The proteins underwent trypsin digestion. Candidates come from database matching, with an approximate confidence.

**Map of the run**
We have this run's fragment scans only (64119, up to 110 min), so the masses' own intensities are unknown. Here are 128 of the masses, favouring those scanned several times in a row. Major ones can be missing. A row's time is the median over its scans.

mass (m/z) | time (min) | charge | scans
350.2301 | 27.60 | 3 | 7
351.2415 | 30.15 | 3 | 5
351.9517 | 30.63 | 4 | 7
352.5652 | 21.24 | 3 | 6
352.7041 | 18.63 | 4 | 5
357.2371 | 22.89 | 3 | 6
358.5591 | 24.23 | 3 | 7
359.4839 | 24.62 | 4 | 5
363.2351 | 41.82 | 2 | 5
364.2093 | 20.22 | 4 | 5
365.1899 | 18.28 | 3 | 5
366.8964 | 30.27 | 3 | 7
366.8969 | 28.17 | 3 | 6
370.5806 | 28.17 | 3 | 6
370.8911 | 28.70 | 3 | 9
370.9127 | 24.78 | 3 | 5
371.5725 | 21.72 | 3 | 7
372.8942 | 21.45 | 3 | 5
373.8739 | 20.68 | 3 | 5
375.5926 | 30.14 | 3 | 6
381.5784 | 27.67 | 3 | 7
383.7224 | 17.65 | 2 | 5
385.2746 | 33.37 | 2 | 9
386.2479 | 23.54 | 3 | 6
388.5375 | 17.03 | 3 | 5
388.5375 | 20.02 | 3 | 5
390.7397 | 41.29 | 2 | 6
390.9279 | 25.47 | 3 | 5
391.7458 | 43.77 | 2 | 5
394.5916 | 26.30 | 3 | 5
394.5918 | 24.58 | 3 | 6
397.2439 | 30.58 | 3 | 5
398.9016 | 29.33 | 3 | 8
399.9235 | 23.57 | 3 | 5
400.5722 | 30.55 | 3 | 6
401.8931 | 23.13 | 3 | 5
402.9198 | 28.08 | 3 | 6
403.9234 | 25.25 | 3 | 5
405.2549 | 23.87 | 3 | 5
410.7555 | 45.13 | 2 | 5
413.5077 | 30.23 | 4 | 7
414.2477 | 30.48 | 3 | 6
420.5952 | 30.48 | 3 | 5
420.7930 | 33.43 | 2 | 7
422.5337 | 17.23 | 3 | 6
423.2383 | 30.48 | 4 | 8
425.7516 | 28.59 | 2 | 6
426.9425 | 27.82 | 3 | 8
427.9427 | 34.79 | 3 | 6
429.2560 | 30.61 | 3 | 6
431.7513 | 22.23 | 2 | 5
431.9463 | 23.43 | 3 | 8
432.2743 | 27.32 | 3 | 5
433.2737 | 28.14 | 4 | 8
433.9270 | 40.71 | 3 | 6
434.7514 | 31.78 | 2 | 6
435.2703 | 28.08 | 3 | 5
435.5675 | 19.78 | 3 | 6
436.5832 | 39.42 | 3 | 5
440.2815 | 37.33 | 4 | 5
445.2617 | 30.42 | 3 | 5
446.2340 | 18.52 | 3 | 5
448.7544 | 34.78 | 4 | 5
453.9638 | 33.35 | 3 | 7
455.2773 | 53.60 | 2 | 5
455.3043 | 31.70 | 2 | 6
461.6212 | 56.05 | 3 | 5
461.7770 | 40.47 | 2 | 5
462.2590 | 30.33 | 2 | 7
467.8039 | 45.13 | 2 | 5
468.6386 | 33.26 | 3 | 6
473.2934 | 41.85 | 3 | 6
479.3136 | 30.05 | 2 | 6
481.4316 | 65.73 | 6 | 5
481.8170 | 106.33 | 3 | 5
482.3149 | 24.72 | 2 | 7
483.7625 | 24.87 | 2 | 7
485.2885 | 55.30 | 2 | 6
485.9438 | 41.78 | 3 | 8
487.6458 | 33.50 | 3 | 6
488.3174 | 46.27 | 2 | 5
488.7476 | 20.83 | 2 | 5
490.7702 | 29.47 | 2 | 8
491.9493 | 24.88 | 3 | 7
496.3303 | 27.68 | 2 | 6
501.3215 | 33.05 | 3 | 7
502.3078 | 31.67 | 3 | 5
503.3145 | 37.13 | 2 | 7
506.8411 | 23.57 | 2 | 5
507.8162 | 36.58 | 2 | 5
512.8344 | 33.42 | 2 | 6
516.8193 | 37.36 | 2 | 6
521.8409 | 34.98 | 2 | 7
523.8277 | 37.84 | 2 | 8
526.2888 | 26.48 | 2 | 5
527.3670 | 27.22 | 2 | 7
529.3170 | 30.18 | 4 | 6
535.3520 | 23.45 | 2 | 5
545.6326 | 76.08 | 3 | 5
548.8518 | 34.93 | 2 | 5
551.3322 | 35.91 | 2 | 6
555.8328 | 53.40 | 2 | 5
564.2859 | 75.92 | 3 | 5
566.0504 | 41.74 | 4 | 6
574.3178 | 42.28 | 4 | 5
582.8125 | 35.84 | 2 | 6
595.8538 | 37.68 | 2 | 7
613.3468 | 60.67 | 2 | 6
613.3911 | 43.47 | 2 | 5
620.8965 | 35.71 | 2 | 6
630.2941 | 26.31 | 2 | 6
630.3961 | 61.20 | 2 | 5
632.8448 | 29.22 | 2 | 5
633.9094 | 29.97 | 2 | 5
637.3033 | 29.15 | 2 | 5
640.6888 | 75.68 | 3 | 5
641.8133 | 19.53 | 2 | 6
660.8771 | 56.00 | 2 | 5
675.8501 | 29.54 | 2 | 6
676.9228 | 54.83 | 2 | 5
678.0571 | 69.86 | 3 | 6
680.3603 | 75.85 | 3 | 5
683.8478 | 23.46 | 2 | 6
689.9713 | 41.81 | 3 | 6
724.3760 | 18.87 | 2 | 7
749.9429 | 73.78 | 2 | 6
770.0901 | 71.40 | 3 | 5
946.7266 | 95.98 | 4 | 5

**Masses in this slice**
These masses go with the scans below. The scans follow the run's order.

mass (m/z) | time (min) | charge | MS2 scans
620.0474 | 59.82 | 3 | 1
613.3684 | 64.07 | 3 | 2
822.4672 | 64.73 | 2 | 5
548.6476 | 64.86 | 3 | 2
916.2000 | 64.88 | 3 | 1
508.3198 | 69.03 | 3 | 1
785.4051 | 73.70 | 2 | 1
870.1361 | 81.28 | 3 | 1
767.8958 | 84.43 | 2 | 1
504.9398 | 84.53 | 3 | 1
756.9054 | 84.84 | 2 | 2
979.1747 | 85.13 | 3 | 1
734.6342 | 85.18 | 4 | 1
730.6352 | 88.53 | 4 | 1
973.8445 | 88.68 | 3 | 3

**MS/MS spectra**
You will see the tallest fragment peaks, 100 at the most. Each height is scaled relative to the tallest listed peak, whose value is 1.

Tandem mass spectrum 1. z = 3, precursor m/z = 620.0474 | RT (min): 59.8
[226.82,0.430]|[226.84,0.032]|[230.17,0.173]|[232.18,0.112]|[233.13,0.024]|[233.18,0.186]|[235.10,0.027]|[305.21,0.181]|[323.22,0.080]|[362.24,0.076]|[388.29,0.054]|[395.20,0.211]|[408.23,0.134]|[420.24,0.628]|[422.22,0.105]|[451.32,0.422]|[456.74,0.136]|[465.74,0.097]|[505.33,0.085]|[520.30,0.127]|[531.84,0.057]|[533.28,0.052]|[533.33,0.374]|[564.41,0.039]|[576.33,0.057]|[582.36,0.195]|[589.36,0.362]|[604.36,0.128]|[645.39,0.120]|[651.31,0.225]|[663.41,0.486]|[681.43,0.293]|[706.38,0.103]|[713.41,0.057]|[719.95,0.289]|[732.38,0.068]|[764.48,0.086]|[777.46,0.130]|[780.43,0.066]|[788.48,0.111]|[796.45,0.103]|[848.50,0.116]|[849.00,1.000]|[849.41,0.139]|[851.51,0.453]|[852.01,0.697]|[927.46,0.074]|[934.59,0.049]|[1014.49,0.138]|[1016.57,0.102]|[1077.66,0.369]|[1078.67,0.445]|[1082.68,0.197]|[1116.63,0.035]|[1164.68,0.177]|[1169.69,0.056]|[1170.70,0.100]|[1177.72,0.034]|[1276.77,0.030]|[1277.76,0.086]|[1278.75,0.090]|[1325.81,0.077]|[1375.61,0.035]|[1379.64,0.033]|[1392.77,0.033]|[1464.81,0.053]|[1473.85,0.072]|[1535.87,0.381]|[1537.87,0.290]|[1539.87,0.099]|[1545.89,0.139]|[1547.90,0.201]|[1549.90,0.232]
Fragment matches:
tag ion 305.21
b1 420.24
y1 451.32
a2 505.33
b4^2+ 531.84
b2 533.33
y2 582.36
b5^2+ 589.36
internal PK[+304.2071]D 645.39
y6^2+ 663.41
y3 681.43
y7^2+ 719.95
y4 796.45
b6 1276.77
y6 1325.81
Proposed sequence: [+304.2071]-DIPK[+304.2071]DVMK[+304.2071], secure, 99%
Looks chimeric with: [+304.2071]-QSWHSYIPYTDR, 3+, precursor 619.65. Ions: b2 520.30, y5 651.31, b3 706.38, y7 927.46, y8 1014.49

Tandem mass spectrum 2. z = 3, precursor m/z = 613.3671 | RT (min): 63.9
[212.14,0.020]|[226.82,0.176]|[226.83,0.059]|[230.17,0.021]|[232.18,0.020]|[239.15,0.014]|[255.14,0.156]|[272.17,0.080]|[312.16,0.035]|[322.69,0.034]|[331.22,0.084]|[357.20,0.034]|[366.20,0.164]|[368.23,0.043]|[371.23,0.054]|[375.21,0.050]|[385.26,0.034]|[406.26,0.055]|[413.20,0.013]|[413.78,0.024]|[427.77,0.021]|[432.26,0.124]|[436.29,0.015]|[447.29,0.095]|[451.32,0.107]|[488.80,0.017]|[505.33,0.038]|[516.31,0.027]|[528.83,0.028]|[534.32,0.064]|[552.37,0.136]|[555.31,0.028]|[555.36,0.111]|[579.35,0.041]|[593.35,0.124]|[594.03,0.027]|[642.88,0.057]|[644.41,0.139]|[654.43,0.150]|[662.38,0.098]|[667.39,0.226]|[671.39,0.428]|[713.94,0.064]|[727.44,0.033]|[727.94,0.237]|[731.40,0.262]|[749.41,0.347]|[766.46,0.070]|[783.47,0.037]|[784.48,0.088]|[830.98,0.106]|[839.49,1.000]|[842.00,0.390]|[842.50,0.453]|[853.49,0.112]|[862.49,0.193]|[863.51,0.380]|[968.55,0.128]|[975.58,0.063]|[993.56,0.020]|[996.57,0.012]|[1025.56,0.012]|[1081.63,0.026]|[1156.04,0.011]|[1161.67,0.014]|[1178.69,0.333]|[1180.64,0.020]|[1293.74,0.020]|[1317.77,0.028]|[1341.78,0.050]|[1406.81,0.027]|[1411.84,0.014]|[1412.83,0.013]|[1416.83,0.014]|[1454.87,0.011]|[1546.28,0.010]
Fragment matches:
internal PVD 312.16
internal PVDT 413.20
y5^2+ 432.26
b2 447.29
y1 451.32
y6^2+ 488.80
b3-H2O 516.31
b3 534.32
y2 552.37
b4 662.38
y3 667.39
b5-H2O 731.40
b5 749.41
y4 766.46
b6 862.49
y5 863.51
b7 975.58
Proposed sequence: [+304.2071]-AASQSIIPVDTK[+304.2071], secure, 99%
Looks chimeric with: [+304.2071]-TVRPIANEVGILPR, 3+, precursor 613.71. Ions: y2 272.17, y3 385.26, b2 505.33, y5 555.36, y6 654.43, y7 783.47, y9 968.55, y10 1081.63, y11 1178.69, b10 1341.78, b11 1454.87

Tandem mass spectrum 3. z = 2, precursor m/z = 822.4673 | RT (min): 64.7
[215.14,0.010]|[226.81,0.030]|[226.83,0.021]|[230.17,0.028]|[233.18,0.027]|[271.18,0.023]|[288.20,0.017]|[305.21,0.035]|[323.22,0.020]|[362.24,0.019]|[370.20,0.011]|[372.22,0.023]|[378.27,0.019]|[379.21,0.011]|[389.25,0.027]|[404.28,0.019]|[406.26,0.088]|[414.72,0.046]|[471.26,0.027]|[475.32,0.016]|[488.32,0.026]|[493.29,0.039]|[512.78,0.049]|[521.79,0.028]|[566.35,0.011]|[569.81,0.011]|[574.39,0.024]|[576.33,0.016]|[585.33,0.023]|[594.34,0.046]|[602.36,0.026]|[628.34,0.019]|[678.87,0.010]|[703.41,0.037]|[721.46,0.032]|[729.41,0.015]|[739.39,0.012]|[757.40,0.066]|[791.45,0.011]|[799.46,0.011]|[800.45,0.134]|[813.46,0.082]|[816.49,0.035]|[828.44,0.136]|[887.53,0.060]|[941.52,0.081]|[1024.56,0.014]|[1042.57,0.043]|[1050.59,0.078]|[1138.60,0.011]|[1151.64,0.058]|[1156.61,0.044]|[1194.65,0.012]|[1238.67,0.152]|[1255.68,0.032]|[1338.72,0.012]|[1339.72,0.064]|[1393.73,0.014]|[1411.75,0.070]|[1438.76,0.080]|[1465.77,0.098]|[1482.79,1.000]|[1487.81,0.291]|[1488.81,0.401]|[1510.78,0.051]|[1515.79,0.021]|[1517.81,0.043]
Fragment matches:
y2-NH3 271.18
y2 288.20
tag ion 305.21
y3-NH3 372.22
a1 378.27
y3 389.25
b1 406.26
y4 488.32
b2 493.29
a3 566.35
y5-NH3 585.33
b3 594.34
y5 602.36
y6 703.41
a4 729.41
b4-H2O 739.39
b4 757.40
parent-H2O^2+ 813.46
y7 816.49
b5 828.44
y8 887.53
b6 941.52
b7-H2O 1024.56
b7 1042.57
y9 1050.59
b8-H2O 1138.60
y10 1151.64
b8 1156.61
y11 1238.67
b9 1255.68
b10-H2O 1338.72
Proposed sequence: [+304.2071]-TSTYALTNVTLR, secure, 99%

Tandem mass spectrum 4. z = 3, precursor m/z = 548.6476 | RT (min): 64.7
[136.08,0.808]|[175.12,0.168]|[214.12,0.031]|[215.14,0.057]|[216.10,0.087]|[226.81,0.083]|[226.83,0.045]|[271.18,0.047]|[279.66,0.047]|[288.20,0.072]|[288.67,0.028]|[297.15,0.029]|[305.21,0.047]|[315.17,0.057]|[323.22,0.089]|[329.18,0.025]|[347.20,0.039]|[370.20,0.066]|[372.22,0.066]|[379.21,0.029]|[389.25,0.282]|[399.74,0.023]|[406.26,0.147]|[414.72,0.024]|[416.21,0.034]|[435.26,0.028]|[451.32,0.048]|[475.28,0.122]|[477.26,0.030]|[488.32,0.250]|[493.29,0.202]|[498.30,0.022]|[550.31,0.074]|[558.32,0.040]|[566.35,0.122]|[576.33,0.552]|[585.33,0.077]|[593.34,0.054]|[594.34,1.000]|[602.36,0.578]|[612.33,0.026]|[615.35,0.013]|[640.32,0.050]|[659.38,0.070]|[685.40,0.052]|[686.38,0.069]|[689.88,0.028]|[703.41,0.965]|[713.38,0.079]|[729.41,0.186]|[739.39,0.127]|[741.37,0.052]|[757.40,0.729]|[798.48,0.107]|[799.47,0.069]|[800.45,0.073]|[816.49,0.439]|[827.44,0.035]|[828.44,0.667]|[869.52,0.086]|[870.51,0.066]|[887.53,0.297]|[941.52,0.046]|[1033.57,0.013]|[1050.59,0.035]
The same neutral mass as scan 3, at another charge and at about the same time. Shared peaks include that scan's y2, y3, y4, y5, y6, y7, y8 and y9.
Fragment matches:
imm. Y 136.08
y1 175.12
internal NV 214.12
internal LT 215.14
internal TN 216.10
y2-NH3 271.18
y2 288.20
internal TNV-H2O 297.15
tag ion 305.21
internal TNV 315.17
internal LTN 329.18
y3-NH3 372.22
y3 389.25
y7-H2O^2+ 399.74
b1 406.26
internal TNVT 416.21
y8-H2O^2+ 435.26
b2-H2O 475.28
y4 488.32
b2 493.29
a3 566.35
y5-NH3 585.33
b3 594.34
y5 602.36
y6-H2O 685.40
y6-NH3 686.38
y6 703.41
a4 729.41
b4-H2O 739.39
b4 757.40
y7-H2O 798.48
y7-NH3 799.47
a5 800.45
y7 816.49
b5 828.44
y8-H2O 869.52
y8-NH3 870.51
y8 887.53
b6 941.52
y9-NH3 1033.57
y9 1050.59
Proposed sequence: [+304.2071]-TSTYALTNVTLR, secure, 99%

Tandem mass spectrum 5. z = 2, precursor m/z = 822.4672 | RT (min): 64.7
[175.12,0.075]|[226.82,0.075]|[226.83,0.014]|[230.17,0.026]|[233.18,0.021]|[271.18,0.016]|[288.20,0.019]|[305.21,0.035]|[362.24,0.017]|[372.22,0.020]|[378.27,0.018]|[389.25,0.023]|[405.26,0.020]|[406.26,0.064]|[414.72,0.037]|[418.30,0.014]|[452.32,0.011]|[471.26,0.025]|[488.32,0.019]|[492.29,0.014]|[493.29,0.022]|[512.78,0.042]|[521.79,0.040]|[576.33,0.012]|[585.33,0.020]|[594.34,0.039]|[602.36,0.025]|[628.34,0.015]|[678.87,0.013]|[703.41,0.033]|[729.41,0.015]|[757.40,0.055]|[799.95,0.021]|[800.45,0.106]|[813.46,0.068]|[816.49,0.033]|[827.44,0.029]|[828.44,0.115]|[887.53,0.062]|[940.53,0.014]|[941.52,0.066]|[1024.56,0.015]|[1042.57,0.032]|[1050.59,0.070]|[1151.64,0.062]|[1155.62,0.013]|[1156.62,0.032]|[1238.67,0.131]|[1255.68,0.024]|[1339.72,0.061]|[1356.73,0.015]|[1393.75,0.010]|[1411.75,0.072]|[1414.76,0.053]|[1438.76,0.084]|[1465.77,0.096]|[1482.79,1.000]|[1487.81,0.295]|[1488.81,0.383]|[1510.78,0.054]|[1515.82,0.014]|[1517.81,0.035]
Same precursor as scan 3 and at about the same time. Recurring here: that scan's y4, y5, y6, y7, y8, y9, y10 and y11.
Fragment matches:
y1 175.12
y2-NH3 271.18
y2 288.20
tag ion 305.21
y3-NH3 372.22
a1 378.27
y3 389.25
b1 406.26
y4 488.32
b2 493.29
y5-NH3 585.33
b3 594.34
y5 602.36
y6 703.41
a4 729.41
b4 757.40
parent-H2O^2+ 813.46
y7 816.49
b5 828.44
y8 887.53
b6 941.52
b7-H2O 1024.56
b7 1042.57
y9 1050.59
y10 1151.64
b8 1156.62
y11 1238.67
b9 1255.68
b10 1356.73
Proposed sequence: [+304.2071]-TSTYALTNVTLR, secure, 99%

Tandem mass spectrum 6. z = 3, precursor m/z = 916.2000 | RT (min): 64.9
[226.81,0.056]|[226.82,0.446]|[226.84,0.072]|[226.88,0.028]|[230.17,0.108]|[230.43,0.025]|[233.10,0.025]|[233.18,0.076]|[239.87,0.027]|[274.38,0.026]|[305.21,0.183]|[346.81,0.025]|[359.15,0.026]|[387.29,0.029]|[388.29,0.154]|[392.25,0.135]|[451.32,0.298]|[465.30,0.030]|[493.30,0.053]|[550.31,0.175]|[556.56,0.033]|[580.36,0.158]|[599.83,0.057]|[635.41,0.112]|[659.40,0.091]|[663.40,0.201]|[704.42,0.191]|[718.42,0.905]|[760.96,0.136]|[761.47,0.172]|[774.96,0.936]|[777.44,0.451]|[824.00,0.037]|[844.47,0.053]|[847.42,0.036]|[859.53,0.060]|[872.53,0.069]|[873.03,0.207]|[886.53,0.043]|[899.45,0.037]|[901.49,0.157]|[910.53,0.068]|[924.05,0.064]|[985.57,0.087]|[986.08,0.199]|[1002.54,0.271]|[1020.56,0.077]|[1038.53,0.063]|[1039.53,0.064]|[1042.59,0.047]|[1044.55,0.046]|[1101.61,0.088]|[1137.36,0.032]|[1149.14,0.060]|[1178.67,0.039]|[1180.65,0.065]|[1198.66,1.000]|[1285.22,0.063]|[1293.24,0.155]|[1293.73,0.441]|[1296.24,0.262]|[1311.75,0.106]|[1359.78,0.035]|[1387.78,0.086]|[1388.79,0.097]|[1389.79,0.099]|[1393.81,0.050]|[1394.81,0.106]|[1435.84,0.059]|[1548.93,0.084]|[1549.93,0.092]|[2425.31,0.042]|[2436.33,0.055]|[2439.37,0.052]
Fragment matches:
tag ion 305.21
b1 392.25
y1 451.32
a2 465.30
b2 493.30
b3 550.31
y2 580.36
y8^2+ 599.83
a4 635.41
internal PEK[+304.2071] 659.40
b4 663.40
b8^2+ 718.42
b9^2+ 774.96
b5 777.44
y4 844.47
y10^2+ 872.53
b11^2+ 873.03
y5 901.49
parent-NH3^3+ 910.53
y12^2+ 985.57
y12^2+ isotope 986.08
y6 1002.54
y13^2+ 1042.59
y7 1101.61
y8-H2O 1180.65
y8 1198.66
y9-H2O 1293.73
y9 1311.75
b8 1435.84
b9 1548.93
b9 isotope 1549.93
Proposed sequence: [+304.2071]-STGINPEK[+304.2071]IPVTGTYEK[+304.2071], secure, 99%

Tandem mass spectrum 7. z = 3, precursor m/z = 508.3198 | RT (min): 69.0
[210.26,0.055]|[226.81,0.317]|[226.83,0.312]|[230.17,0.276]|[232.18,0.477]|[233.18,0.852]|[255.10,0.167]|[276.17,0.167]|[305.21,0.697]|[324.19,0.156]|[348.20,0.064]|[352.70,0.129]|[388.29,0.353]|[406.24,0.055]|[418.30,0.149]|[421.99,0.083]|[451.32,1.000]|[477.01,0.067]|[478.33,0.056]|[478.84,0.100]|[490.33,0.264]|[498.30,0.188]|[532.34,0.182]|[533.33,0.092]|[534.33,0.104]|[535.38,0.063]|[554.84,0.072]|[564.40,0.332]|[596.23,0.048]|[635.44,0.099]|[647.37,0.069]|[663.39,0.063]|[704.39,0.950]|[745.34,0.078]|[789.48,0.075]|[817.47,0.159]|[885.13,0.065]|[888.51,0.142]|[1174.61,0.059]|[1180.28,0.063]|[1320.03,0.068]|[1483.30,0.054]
Fragment matches:
tag ion 305.21
b1 418.30
y1 451.32
b2 532.34
y2 564.40
y3 635.44
b3 647.37
b4 704.39
a5 789.48
b5 817.47
b6 888.51
Proposed sequence: [+304.2071]-INDGLAAIK[+304.2071], secure, 99%

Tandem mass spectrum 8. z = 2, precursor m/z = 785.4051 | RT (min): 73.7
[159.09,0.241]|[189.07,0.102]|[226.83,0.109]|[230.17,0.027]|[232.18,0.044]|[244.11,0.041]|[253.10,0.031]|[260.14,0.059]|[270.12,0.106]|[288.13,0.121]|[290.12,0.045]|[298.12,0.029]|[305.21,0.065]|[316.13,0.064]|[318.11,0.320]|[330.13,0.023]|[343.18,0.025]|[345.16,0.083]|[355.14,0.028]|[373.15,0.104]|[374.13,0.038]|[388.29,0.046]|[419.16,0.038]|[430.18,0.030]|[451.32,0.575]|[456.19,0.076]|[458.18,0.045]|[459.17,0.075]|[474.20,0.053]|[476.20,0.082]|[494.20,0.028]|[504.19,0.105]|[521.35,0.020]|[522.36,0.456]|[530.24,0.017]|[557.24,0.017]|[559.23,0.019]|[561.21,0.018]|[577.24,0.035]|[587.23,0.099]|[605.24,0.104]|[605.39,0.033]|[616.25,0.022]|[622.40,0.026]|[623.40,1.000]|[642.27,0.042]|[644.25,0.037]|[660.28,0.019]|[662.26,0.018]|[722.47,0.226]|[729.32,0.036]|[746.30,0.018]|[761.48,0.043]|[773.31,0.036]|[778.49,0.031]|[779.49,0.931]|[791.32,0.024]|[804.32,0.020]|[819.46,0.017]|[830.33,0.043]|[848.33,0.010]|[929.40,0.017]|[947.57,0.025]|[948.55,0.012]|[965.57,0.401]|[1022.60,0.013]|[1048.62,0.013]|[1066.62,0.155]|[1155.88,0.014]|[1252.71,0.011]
Fragment matches:
imm. W 159.09
b2 189.07
internal WG 244.11
internal WT-CO 260.14
internal WT-H2O 270.12
internal WT 288.13
a3 290.12
internal EW-H2O 298.12
tag ion 305.21
internal EW 316.13
b3 318.11
internal WGV 343.18
internal TWG 345.16
internal GEW-H2O 355.14
internal GEW 373.15
y1 451.32
internal GEWT 474.20
a4 476.20
b4 504.19
y2 522.36
a5 577.24
b5-H2O 587.23
b5 605.24
y3-H2O 605.39
y3 623.40
y4 722.47
y5-H2O 761.48
b6-H2O 773.31
y5 779.49
b6 791.32
b7-H2O 830.33
b7 848.33
b8-H2O 929.40
y6-H2O 947.57
y6-NH3 948.55
y6 965.57
y7-H2O 1048.62
y7 1066.62
Proposed sequence: MGEWTWGVTAK[+304.2071], secure, 99%

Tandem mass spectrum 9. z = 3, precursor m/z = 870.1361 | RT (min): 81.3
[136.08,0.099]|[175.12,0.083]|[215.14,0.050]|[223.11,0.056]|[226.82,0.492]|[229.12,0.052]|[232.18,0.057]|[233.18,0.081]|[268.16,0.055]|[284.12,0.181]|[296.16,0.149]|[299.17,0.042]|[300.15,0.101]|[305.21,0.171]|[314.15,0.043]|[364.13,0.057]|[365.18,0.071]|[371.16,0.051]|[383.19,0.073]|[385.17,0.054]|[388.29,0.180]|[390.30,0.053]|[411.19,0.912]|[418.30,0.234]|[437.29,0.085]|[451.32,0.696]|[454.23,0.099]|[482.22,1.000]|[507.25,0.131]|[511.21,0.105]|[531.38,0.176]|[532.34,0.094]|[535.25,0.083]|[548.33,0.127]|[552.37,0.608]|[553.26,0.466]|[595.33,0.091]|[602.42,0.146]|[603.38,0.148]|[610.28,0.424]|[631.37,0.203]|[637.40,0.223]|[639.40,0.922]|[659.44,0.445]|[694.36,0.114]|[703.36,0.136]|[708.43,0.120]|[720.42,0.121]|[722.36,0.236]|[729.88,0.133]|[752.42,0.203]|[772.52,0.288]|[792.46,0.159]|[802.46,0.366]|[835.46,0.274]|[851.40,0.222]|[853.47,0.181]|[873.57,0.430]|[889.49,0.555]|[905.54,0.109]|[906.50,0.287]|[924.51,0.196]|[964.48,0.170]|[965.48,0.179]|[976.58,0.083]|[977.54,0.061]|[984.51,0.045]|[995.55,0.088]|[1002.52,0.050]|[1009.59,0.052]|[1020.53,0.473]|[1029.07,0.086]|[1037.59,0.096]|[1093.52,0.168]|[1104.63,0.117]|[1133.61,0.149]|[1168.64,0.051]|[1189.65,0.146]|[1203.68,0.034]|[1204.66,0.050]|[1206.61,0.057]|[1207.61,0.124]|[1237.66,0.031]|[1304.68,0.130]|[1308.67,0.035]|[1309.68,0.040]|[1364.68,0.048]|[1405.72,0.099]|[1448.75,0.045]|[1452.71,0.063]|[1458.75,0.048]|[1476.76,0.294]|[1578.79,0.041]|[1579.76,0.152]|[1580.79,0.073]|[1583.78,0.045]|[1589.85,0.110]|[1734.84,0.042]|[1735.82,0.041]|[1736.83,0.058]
Fragment matches:
imm. Y 136.08
y1 175.12
tag ion 305.21
a1 390.30
b1 418.30
b2 531.38
b3 602.42
b4 659.44
y6 722.36
b5 772.52
y7 851.40
b6 873.57
y8 964.48
y8 isotope 965.48
y9 1093.52
y10 1206.61
y10 isotope 1207.61
y12 1364.68
y16 1734.84
Proposed sequence: [+304.2071]-IIAGITPADSGTLEIEGNNYVR selected as M+1, secure, 99%

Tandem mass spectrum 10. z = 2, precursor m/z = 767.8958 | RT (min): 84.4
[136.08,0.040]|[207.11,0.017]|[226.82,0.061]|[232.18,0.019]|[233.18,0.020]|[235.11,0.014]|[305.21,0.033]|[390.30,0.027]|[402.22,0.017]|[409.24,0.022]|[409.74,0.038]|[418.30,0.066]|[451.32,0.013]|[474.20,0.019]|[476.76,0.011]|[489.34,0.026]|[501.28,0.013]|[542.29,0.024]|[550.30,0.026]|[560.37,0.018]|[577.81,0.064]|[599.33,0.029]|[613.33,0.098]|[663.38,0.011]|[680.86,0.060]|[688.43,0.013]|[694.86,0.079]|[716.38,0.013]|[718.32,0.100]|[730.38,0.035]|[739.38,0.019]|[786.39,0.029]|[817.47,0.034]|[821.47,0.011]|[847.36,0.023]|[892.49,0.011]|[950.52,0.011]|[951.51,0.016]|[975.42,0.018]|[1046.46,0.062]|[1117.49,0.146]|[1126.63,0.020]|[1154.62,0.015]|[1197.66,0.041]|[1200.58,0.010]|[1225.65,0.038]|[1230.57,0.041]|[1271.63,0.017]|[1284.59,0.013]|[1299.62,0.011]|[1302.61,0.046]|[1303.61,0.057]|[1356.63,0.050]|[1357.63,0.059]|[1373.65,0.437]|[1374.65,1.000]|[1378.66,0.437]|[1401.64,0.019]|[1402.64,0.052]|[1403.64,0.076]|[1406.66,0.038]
Fragment matches: -
Proposed sequence: no confident match

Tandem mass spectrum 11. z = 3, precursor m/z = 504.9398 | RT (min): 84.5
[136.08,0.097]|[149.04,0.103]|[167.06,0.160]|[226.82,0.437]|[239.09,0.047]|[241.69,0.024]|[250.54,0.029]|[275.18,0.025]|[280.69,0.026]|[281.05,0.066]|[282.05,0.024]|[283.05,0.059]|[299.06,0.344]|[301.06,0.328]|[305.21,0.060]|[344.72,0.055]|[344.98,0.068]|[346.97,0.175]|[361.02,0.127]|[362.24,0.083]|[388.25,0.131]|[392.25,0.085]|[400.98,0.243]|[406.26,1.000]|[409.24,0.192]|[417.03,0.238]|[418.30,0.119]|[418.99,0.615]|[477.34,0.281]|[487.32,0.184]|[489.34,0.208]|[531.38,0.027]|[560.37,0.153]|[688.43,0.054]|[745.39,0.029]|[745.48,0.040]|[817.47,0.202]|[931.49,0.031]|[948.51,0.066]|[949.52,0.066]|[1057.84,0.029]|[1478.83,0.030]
Fragment matches:
imm. Y 136.08
tag ion 305.21
b1 418.30
b2 489.34
b3 560.37
b4 688.43
b5 817.47
b6-NH3 931.49
b6 948.51
b6 isotope 949.52
Proposed sequence: [+304.2071]-LAAQEMLAAYAG, probable, 90%

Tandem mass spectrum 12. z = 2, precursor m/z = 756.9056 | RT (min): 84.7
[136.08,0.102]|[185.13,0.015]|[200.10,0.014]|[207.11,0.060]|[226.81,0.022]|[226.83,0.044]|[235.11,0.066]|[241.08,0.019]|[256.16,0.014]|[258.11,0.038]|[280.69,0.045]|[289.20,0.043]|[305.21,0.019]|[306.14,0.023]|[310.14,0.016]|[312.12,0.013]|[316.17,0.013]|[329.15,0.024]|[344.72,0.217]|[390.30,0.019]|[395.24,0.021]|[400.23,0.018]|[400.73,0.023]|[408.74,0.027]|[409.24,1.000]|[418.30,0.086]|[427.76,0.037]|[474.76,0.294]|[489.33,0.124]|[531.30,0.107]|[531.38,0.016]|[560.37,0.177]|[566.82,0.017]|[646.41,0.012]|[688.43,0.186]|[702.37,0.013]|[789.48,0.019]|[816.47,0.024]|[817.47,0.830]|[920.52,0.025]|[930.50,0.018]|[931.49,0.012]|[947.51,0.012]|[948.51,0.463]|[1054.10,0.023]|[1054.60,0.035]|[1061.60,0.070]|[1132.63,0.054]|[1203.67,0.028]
The same neutral mass as scan 11, in a different charge state and at about the same time. Shared peaks include scan 11's b1, b2, b3, b4, b5 and b6.
Fragment matches:
imm. Y 136.08
internal LA 185.13
internal AQ 200.10
internal AY-CO 207.11
internal AY 235.11
internal LAA 256.16
internal QE 258.11
tag ion 305.21
internal AAY 306.14
y3 310.14
internal MLA 316.17
internal AQE 329.15
a1 390.30
b1 418.30
b2 489.33
b3 560.37
b4 688.43
a5 789.48
b5 817.47
a6 920.52
b6-H2O 930.50
b6-NH3 931.49
b6 948.51
b7 1061.60
b8 1132.63
b9 1203.67
Proposed sequence: [+304.2071]-LAAQEMLAAYAG, secure, 99%

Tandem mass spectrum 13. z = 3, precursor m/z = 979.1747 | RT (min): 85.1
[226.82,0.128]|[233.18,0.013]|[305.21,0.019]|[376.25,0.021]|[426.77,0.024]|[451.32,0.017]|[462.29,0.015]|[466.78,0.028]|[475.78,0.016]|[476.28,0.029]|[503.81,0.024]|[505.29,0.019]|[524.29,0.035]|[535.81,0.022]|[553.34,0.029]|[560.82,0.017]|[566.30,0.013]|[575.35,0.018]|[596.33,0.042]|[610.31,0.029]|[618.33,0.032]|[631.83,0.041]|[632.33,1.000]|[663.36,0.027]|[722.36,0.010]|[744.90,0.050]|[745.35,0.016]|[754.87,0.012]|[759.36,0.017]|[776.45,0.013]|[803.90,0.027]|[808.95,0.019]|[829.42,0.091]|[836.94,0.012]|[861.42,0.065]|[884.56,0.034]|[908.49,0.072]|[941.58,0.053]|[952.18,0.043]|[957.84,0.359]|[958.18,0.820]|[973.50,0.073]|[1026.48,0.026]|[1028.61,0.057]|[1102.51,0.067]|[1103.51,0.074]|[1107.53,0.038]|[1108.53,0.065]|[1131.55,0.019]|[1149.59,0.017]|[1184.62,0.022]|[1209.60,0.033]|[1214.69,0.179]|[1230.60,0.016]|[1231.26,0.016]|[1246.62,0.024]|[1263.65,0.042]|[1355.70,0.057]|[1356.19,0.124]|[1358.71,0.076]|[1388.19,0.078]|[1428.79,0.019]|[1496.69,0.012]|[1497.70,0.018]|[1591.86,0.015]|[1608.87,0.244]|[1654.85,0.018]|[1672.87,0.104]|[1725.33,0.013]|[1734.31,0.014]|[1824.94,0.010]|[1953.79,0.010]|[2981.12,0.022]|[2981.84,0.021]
Fragment matches:
tag ion 305.21
b1 376.25
y9-H2O^2+ 462.29
b6^2+ 466.78
y4 476.28
b2 505.29
b7^2+ 524.29
b8-NH3^2+ 566.30
y5 575.35
b9^2+ 632.33
b4 663.36
b5 776.45
b12^2+ 803.90
y15^2+ 836.94
b13^2+ 861.42
y8 884.56
y9 941.58
parent-CH4SO^3+ 957.84
parent-CH4SO^3+ isotope 958.18
parent-NH3^3+ 973.50
b16^2+ 1026.48
y10 1028.61
b18^2+ 1131.55
y11 1214.69
b9-NH3 1246.62
b9 1263.65
y13 1428.79
y15-CH4SO 1608.87
y15-H2O 1654.85
y15 1672.87
y17-CH4SO 1824.94
Proposed sequence: [+304.2071]-AESALRDTDPM[+15.9949]VDWSGPLVVLTSR, secure, 99%

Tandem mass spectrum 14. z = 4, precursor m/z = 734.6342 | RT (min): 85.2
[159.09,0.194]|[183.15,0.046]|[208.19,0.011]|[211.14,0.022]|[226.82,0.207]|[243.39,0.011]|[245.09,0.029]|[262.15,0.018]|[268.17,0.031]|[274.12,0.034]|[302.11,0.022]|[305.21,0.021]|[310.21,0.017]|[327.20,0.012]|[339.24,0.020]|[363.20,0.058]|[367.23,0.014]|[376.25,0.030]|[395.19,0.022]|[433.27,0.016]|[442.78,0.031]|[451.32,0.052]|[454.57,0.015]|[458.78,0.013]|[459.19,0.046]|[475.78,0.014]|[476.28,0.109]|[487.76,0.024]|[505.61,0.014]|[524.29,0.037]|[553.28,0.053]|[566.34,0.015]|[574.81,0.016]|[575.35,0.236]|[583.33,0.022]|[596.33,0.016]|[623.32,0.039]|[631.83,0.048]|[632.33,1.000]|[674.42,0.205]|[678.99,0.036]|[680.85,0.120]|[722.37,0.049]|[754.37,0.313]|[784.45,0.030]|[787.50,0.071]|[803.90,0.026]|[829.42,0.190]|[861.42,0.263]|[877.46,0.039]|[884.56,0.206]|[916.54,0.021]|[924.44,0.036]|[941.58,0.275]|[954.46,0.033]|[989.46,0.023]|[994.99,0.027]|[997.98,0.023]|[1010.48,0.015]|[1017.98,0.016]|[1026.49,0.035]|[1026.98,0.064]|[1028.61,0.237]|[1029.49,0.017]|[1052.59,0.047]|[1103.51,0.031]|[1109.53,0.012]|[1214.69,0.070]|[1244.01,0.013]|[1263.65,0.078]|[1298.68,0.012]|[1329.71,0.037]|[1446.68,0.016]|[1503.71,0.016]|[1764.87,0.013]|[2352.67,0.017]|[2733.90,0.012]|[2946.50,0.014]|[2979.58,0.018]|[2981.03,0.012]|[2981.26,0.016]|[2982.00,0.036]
Same neutral mass as scan 13, at another charge and at about the same time. Recurring here: that scan's b13^2+, b16^2+, y4, y5, y8, y9, y10 and y11.
Fragment matches:
imm. W 159.09
internal PL-CO 183.15
internal PL 211.14
internal PM[+15.9949] 245.09
y2 262.15
internal GPL 268.17
internal WS 274.12
internal DW 302.11
tag ion 305.21
internal PLV 310.21
y3 363.20
internal GPLV 367.23
b1 376.25
y8^2+ 442.78
internal DPM[+15.9949]V 459.19
y4 476.28
b7^2+ 524.29
b8^2+ 574.81
y5 575.35
b9-H2O^2+ 623.32
b9^2+ 632.33
y6 674.42
b10^2+ 680.85
b11^2+ 754.37
y7 787.50
b12^2+ 803.90
b13^2+ 861.42
y8 884.56
y9 941.58
b14^2+ 954.46
b15-NH3^2+ 989.46
b15^2+ 997.98
b16-NH3^2+ 1017.98
b16^2+ 1026.49
b16^2+ isotope 1026.98
y10 1028.61
y11 1214.69
b9 1263.65
y12 1329.71
Proposed sequence: [+304.2071]-AESALRDTDPM[+15.9949]VDWSGPLVVLTSR, secure, 99%

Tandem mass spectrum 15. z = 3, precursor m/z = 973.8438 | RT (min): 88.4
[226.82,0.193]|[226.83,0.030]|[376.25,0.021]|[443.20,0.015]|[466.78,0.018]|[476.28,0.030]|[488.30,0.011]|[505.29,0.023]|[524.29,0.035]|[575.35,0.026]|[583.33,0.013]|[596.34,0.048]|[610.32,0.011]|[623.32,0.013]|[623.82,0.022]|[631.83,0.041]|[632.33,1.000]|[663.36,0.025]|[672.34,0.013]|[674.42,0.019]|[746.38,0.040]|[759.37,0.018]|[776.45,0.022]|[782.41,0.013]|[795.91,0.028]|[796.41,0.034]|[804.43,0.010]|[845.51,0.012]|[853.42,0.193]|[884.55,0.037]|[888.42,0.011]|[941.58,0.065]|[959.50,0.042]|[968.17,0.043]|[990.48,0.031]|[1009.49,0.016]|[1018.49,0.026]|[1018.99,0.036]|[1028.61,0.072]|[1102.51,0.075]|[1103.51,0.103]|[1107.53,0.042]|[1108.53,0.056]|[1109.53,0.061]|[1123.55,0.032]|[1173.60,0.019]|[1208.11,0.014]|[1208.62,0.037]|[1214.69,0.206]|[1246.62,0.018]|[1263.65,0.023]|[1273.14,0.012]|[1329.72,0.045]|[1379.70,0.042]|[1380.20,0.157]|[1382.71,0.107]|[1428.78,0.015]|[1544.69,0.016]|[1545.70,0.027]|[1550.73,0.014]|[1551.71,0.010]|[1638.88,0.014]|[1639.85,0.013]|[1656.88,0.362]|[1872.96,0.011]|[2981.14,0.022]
Compared with scan 13, the neutral mass is about 15.99 Da lighter. Recurring here: scan 13's b9^2+, y4, y5, y8, y9, y10, y11 and y13. Moved by the same mass, divided by the ion's charge: that scan's b12^2+ to 795.91, b13^2+ to 853.42, b16^2+ to 1018.49, b18^2+ to 1123.55, y15 to 1656.88.
Fragment matches:
b1 376.25
internal DPMV 443.20
b6^2+ 466.78
y4 476.28
b2 505.29
b7^2+ 524.29
y5 575.35
b9-H2O^2+ 623.32
b9^2+ 632.33
b4 663.36
b10-NH3^2+ 672.34
y6 674.42
b11^2+ 746.38
b5 776.45
b12^2+ 795.91
b12^2+ isotope 796.41
b13^2+ 853.42
y8 884.55
y9 941.58
parent-NH3^3+ 968.17
b16-H2O^2+ 1009.49
b16^2+ 1018.49
b16^2+ isotope 1018.99
y10 1028.61
b18^2+ 1123.55
y22^2+ 1208.11
y22^2+ isotope 1208.62
y11 1214.69
b9-NH3 1246.62
b9 1263.65
y12 1329.72
y13 1428.78
y15-H2O 1638.88
y15-NH3 1639.85
y15 1656.88
y17 1872.96
Proposed sequence: [+304.2071]-AESALRDTDPMVDWSGPLVVLTSR, secure, 99%

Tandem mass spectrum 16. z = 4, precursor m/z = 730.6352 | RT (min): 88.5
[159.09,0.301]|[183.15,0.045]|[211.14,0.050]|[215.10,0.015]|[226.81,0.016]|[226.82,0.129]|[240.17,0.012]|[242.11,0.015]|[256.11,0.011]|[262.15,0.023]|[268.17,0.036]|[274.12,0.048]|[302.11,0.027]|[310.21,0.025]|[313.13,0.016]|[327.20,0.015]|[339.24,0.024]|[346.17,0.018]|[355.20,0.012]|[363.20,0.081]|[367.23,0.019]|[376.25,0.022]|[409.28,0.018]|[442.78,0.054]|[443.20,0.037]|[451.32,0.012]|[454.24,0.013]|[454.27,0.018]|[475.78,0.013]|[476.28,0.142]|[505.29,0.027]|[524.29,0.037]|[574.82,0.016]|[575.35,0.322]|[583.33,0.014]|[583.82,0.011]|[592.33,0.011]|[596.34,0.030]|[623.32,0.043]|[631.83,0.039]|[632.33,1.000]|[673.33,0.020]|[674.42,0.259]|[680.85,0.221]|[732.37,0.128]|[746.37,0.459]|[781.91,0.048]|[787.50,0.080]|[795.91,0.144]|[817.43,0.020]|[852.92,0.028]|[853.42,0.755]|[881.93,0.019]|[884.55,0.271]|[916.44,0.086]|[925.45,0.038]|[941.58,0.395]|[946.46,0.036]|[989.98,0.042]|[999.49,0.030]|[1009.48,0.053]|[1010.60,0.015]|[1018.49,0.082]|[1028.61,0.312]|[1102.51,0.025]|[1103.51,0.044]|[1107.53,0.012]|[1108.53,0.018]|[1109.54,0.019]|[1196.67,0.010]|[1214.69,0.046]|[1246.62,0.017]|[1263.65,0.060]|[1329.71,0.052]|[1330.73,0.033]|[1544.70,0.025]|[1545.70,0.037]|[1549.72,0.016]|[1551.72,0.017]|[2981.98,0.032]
Same neutral mass as scan 15, in a different charge state and at about the same time. Shared peaks include that scan's y4, y5, y6, y8, y9, y10, y11 and y12.
Fragment matches:
imm. W 159.09
internal PL-CO 183.15
internal PL 211.14
internal VD 215.10
internal SGP 242.11
internal WS-H2O 256.11
y2 262.15
internal GPL 268.17
internal WS 274.12
internal DW 302.11
internal PLV 310.21
y3-NH3 346.17
internal SGPL 355.20
y3 363.20
internal GPLV 367.23
b1 376.25
internal PLVV 409.28
y8^2+ 442.78
internal DPMV 443.20
y4 476.28
b2 505.29
b7^2+ 524.29
b8^2+ 574.82
y5 575.35
b3 592.33
b9-H2O^2+ 623.32
b9^2+ 632.33
y6 674.42
b10^2+ 680.85
b11^2+ 746.37
y7 787.50
b12^2+ 795.91
b13^2+ 853.42
y8 884.55
y9 941.58
b14^2+ 946.46
b15^2+ 989.98
b16-H2O^2+ 1009.48
y10-H2O 1010.60
b16^2+ 1018.49
y10 1028.61
y11-H2O 1196.67
y11 1214.69
b9-NH3 1246.62
b9 1263.65
y12 1329.71
Proposed sequence: [+304.2071]-AESALRDTDPMVDWSGPLVVLTSR, secure, 99%

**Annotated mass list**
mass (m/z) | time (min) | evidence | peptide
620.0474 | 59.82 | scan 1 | [+304.2071]-DIPK[+304.2071]DVMK[+304.2071]
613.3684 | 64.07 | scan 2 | [+304.2071]-AASQSIIPVDTK[+304.2071]
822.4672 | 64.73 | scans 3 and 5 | [+304.2071]-TSTYALTNVTLR
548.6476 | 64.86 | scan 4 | [+304.2071]-TSTYALTNVTLR
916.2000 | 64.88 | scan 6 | [+304.2071]-STGINPEK[+304.2071]IPVTGTYEK[+304.2071]
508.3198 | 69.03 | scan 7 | [+304.2071]-INDGLAAIK[+304.2071]
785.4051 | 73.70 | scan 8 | MGEWTWGVTAK[+304.2071]
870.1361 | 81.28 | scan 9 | [+304.2071]-IIAGITPADSGTLEIEGNNYVR selected as M+1
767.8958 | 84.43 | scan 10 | unknown
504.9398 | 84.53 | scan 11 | [+304.2071]-LAAQEMLAAYAG
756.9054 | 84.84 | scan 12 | [+304.2071]-LAAQEMLAAYAG
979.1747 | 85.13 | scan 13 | [+304.2071]-AESALRDTDPM[+15.9949]VDWSGPLVVLTSR
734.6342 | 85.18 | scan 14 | [+304.2071]-AESALRDTDPM[+15.9949]VDWSGPLVVLTSR
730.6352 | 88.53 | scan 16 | [+304.2071]-AESALRDTDPMVDWSGPLVVLTSR
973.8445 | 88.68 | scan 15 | [+304.2071]-AESALRDTDPMVDWSGPLVVLTSR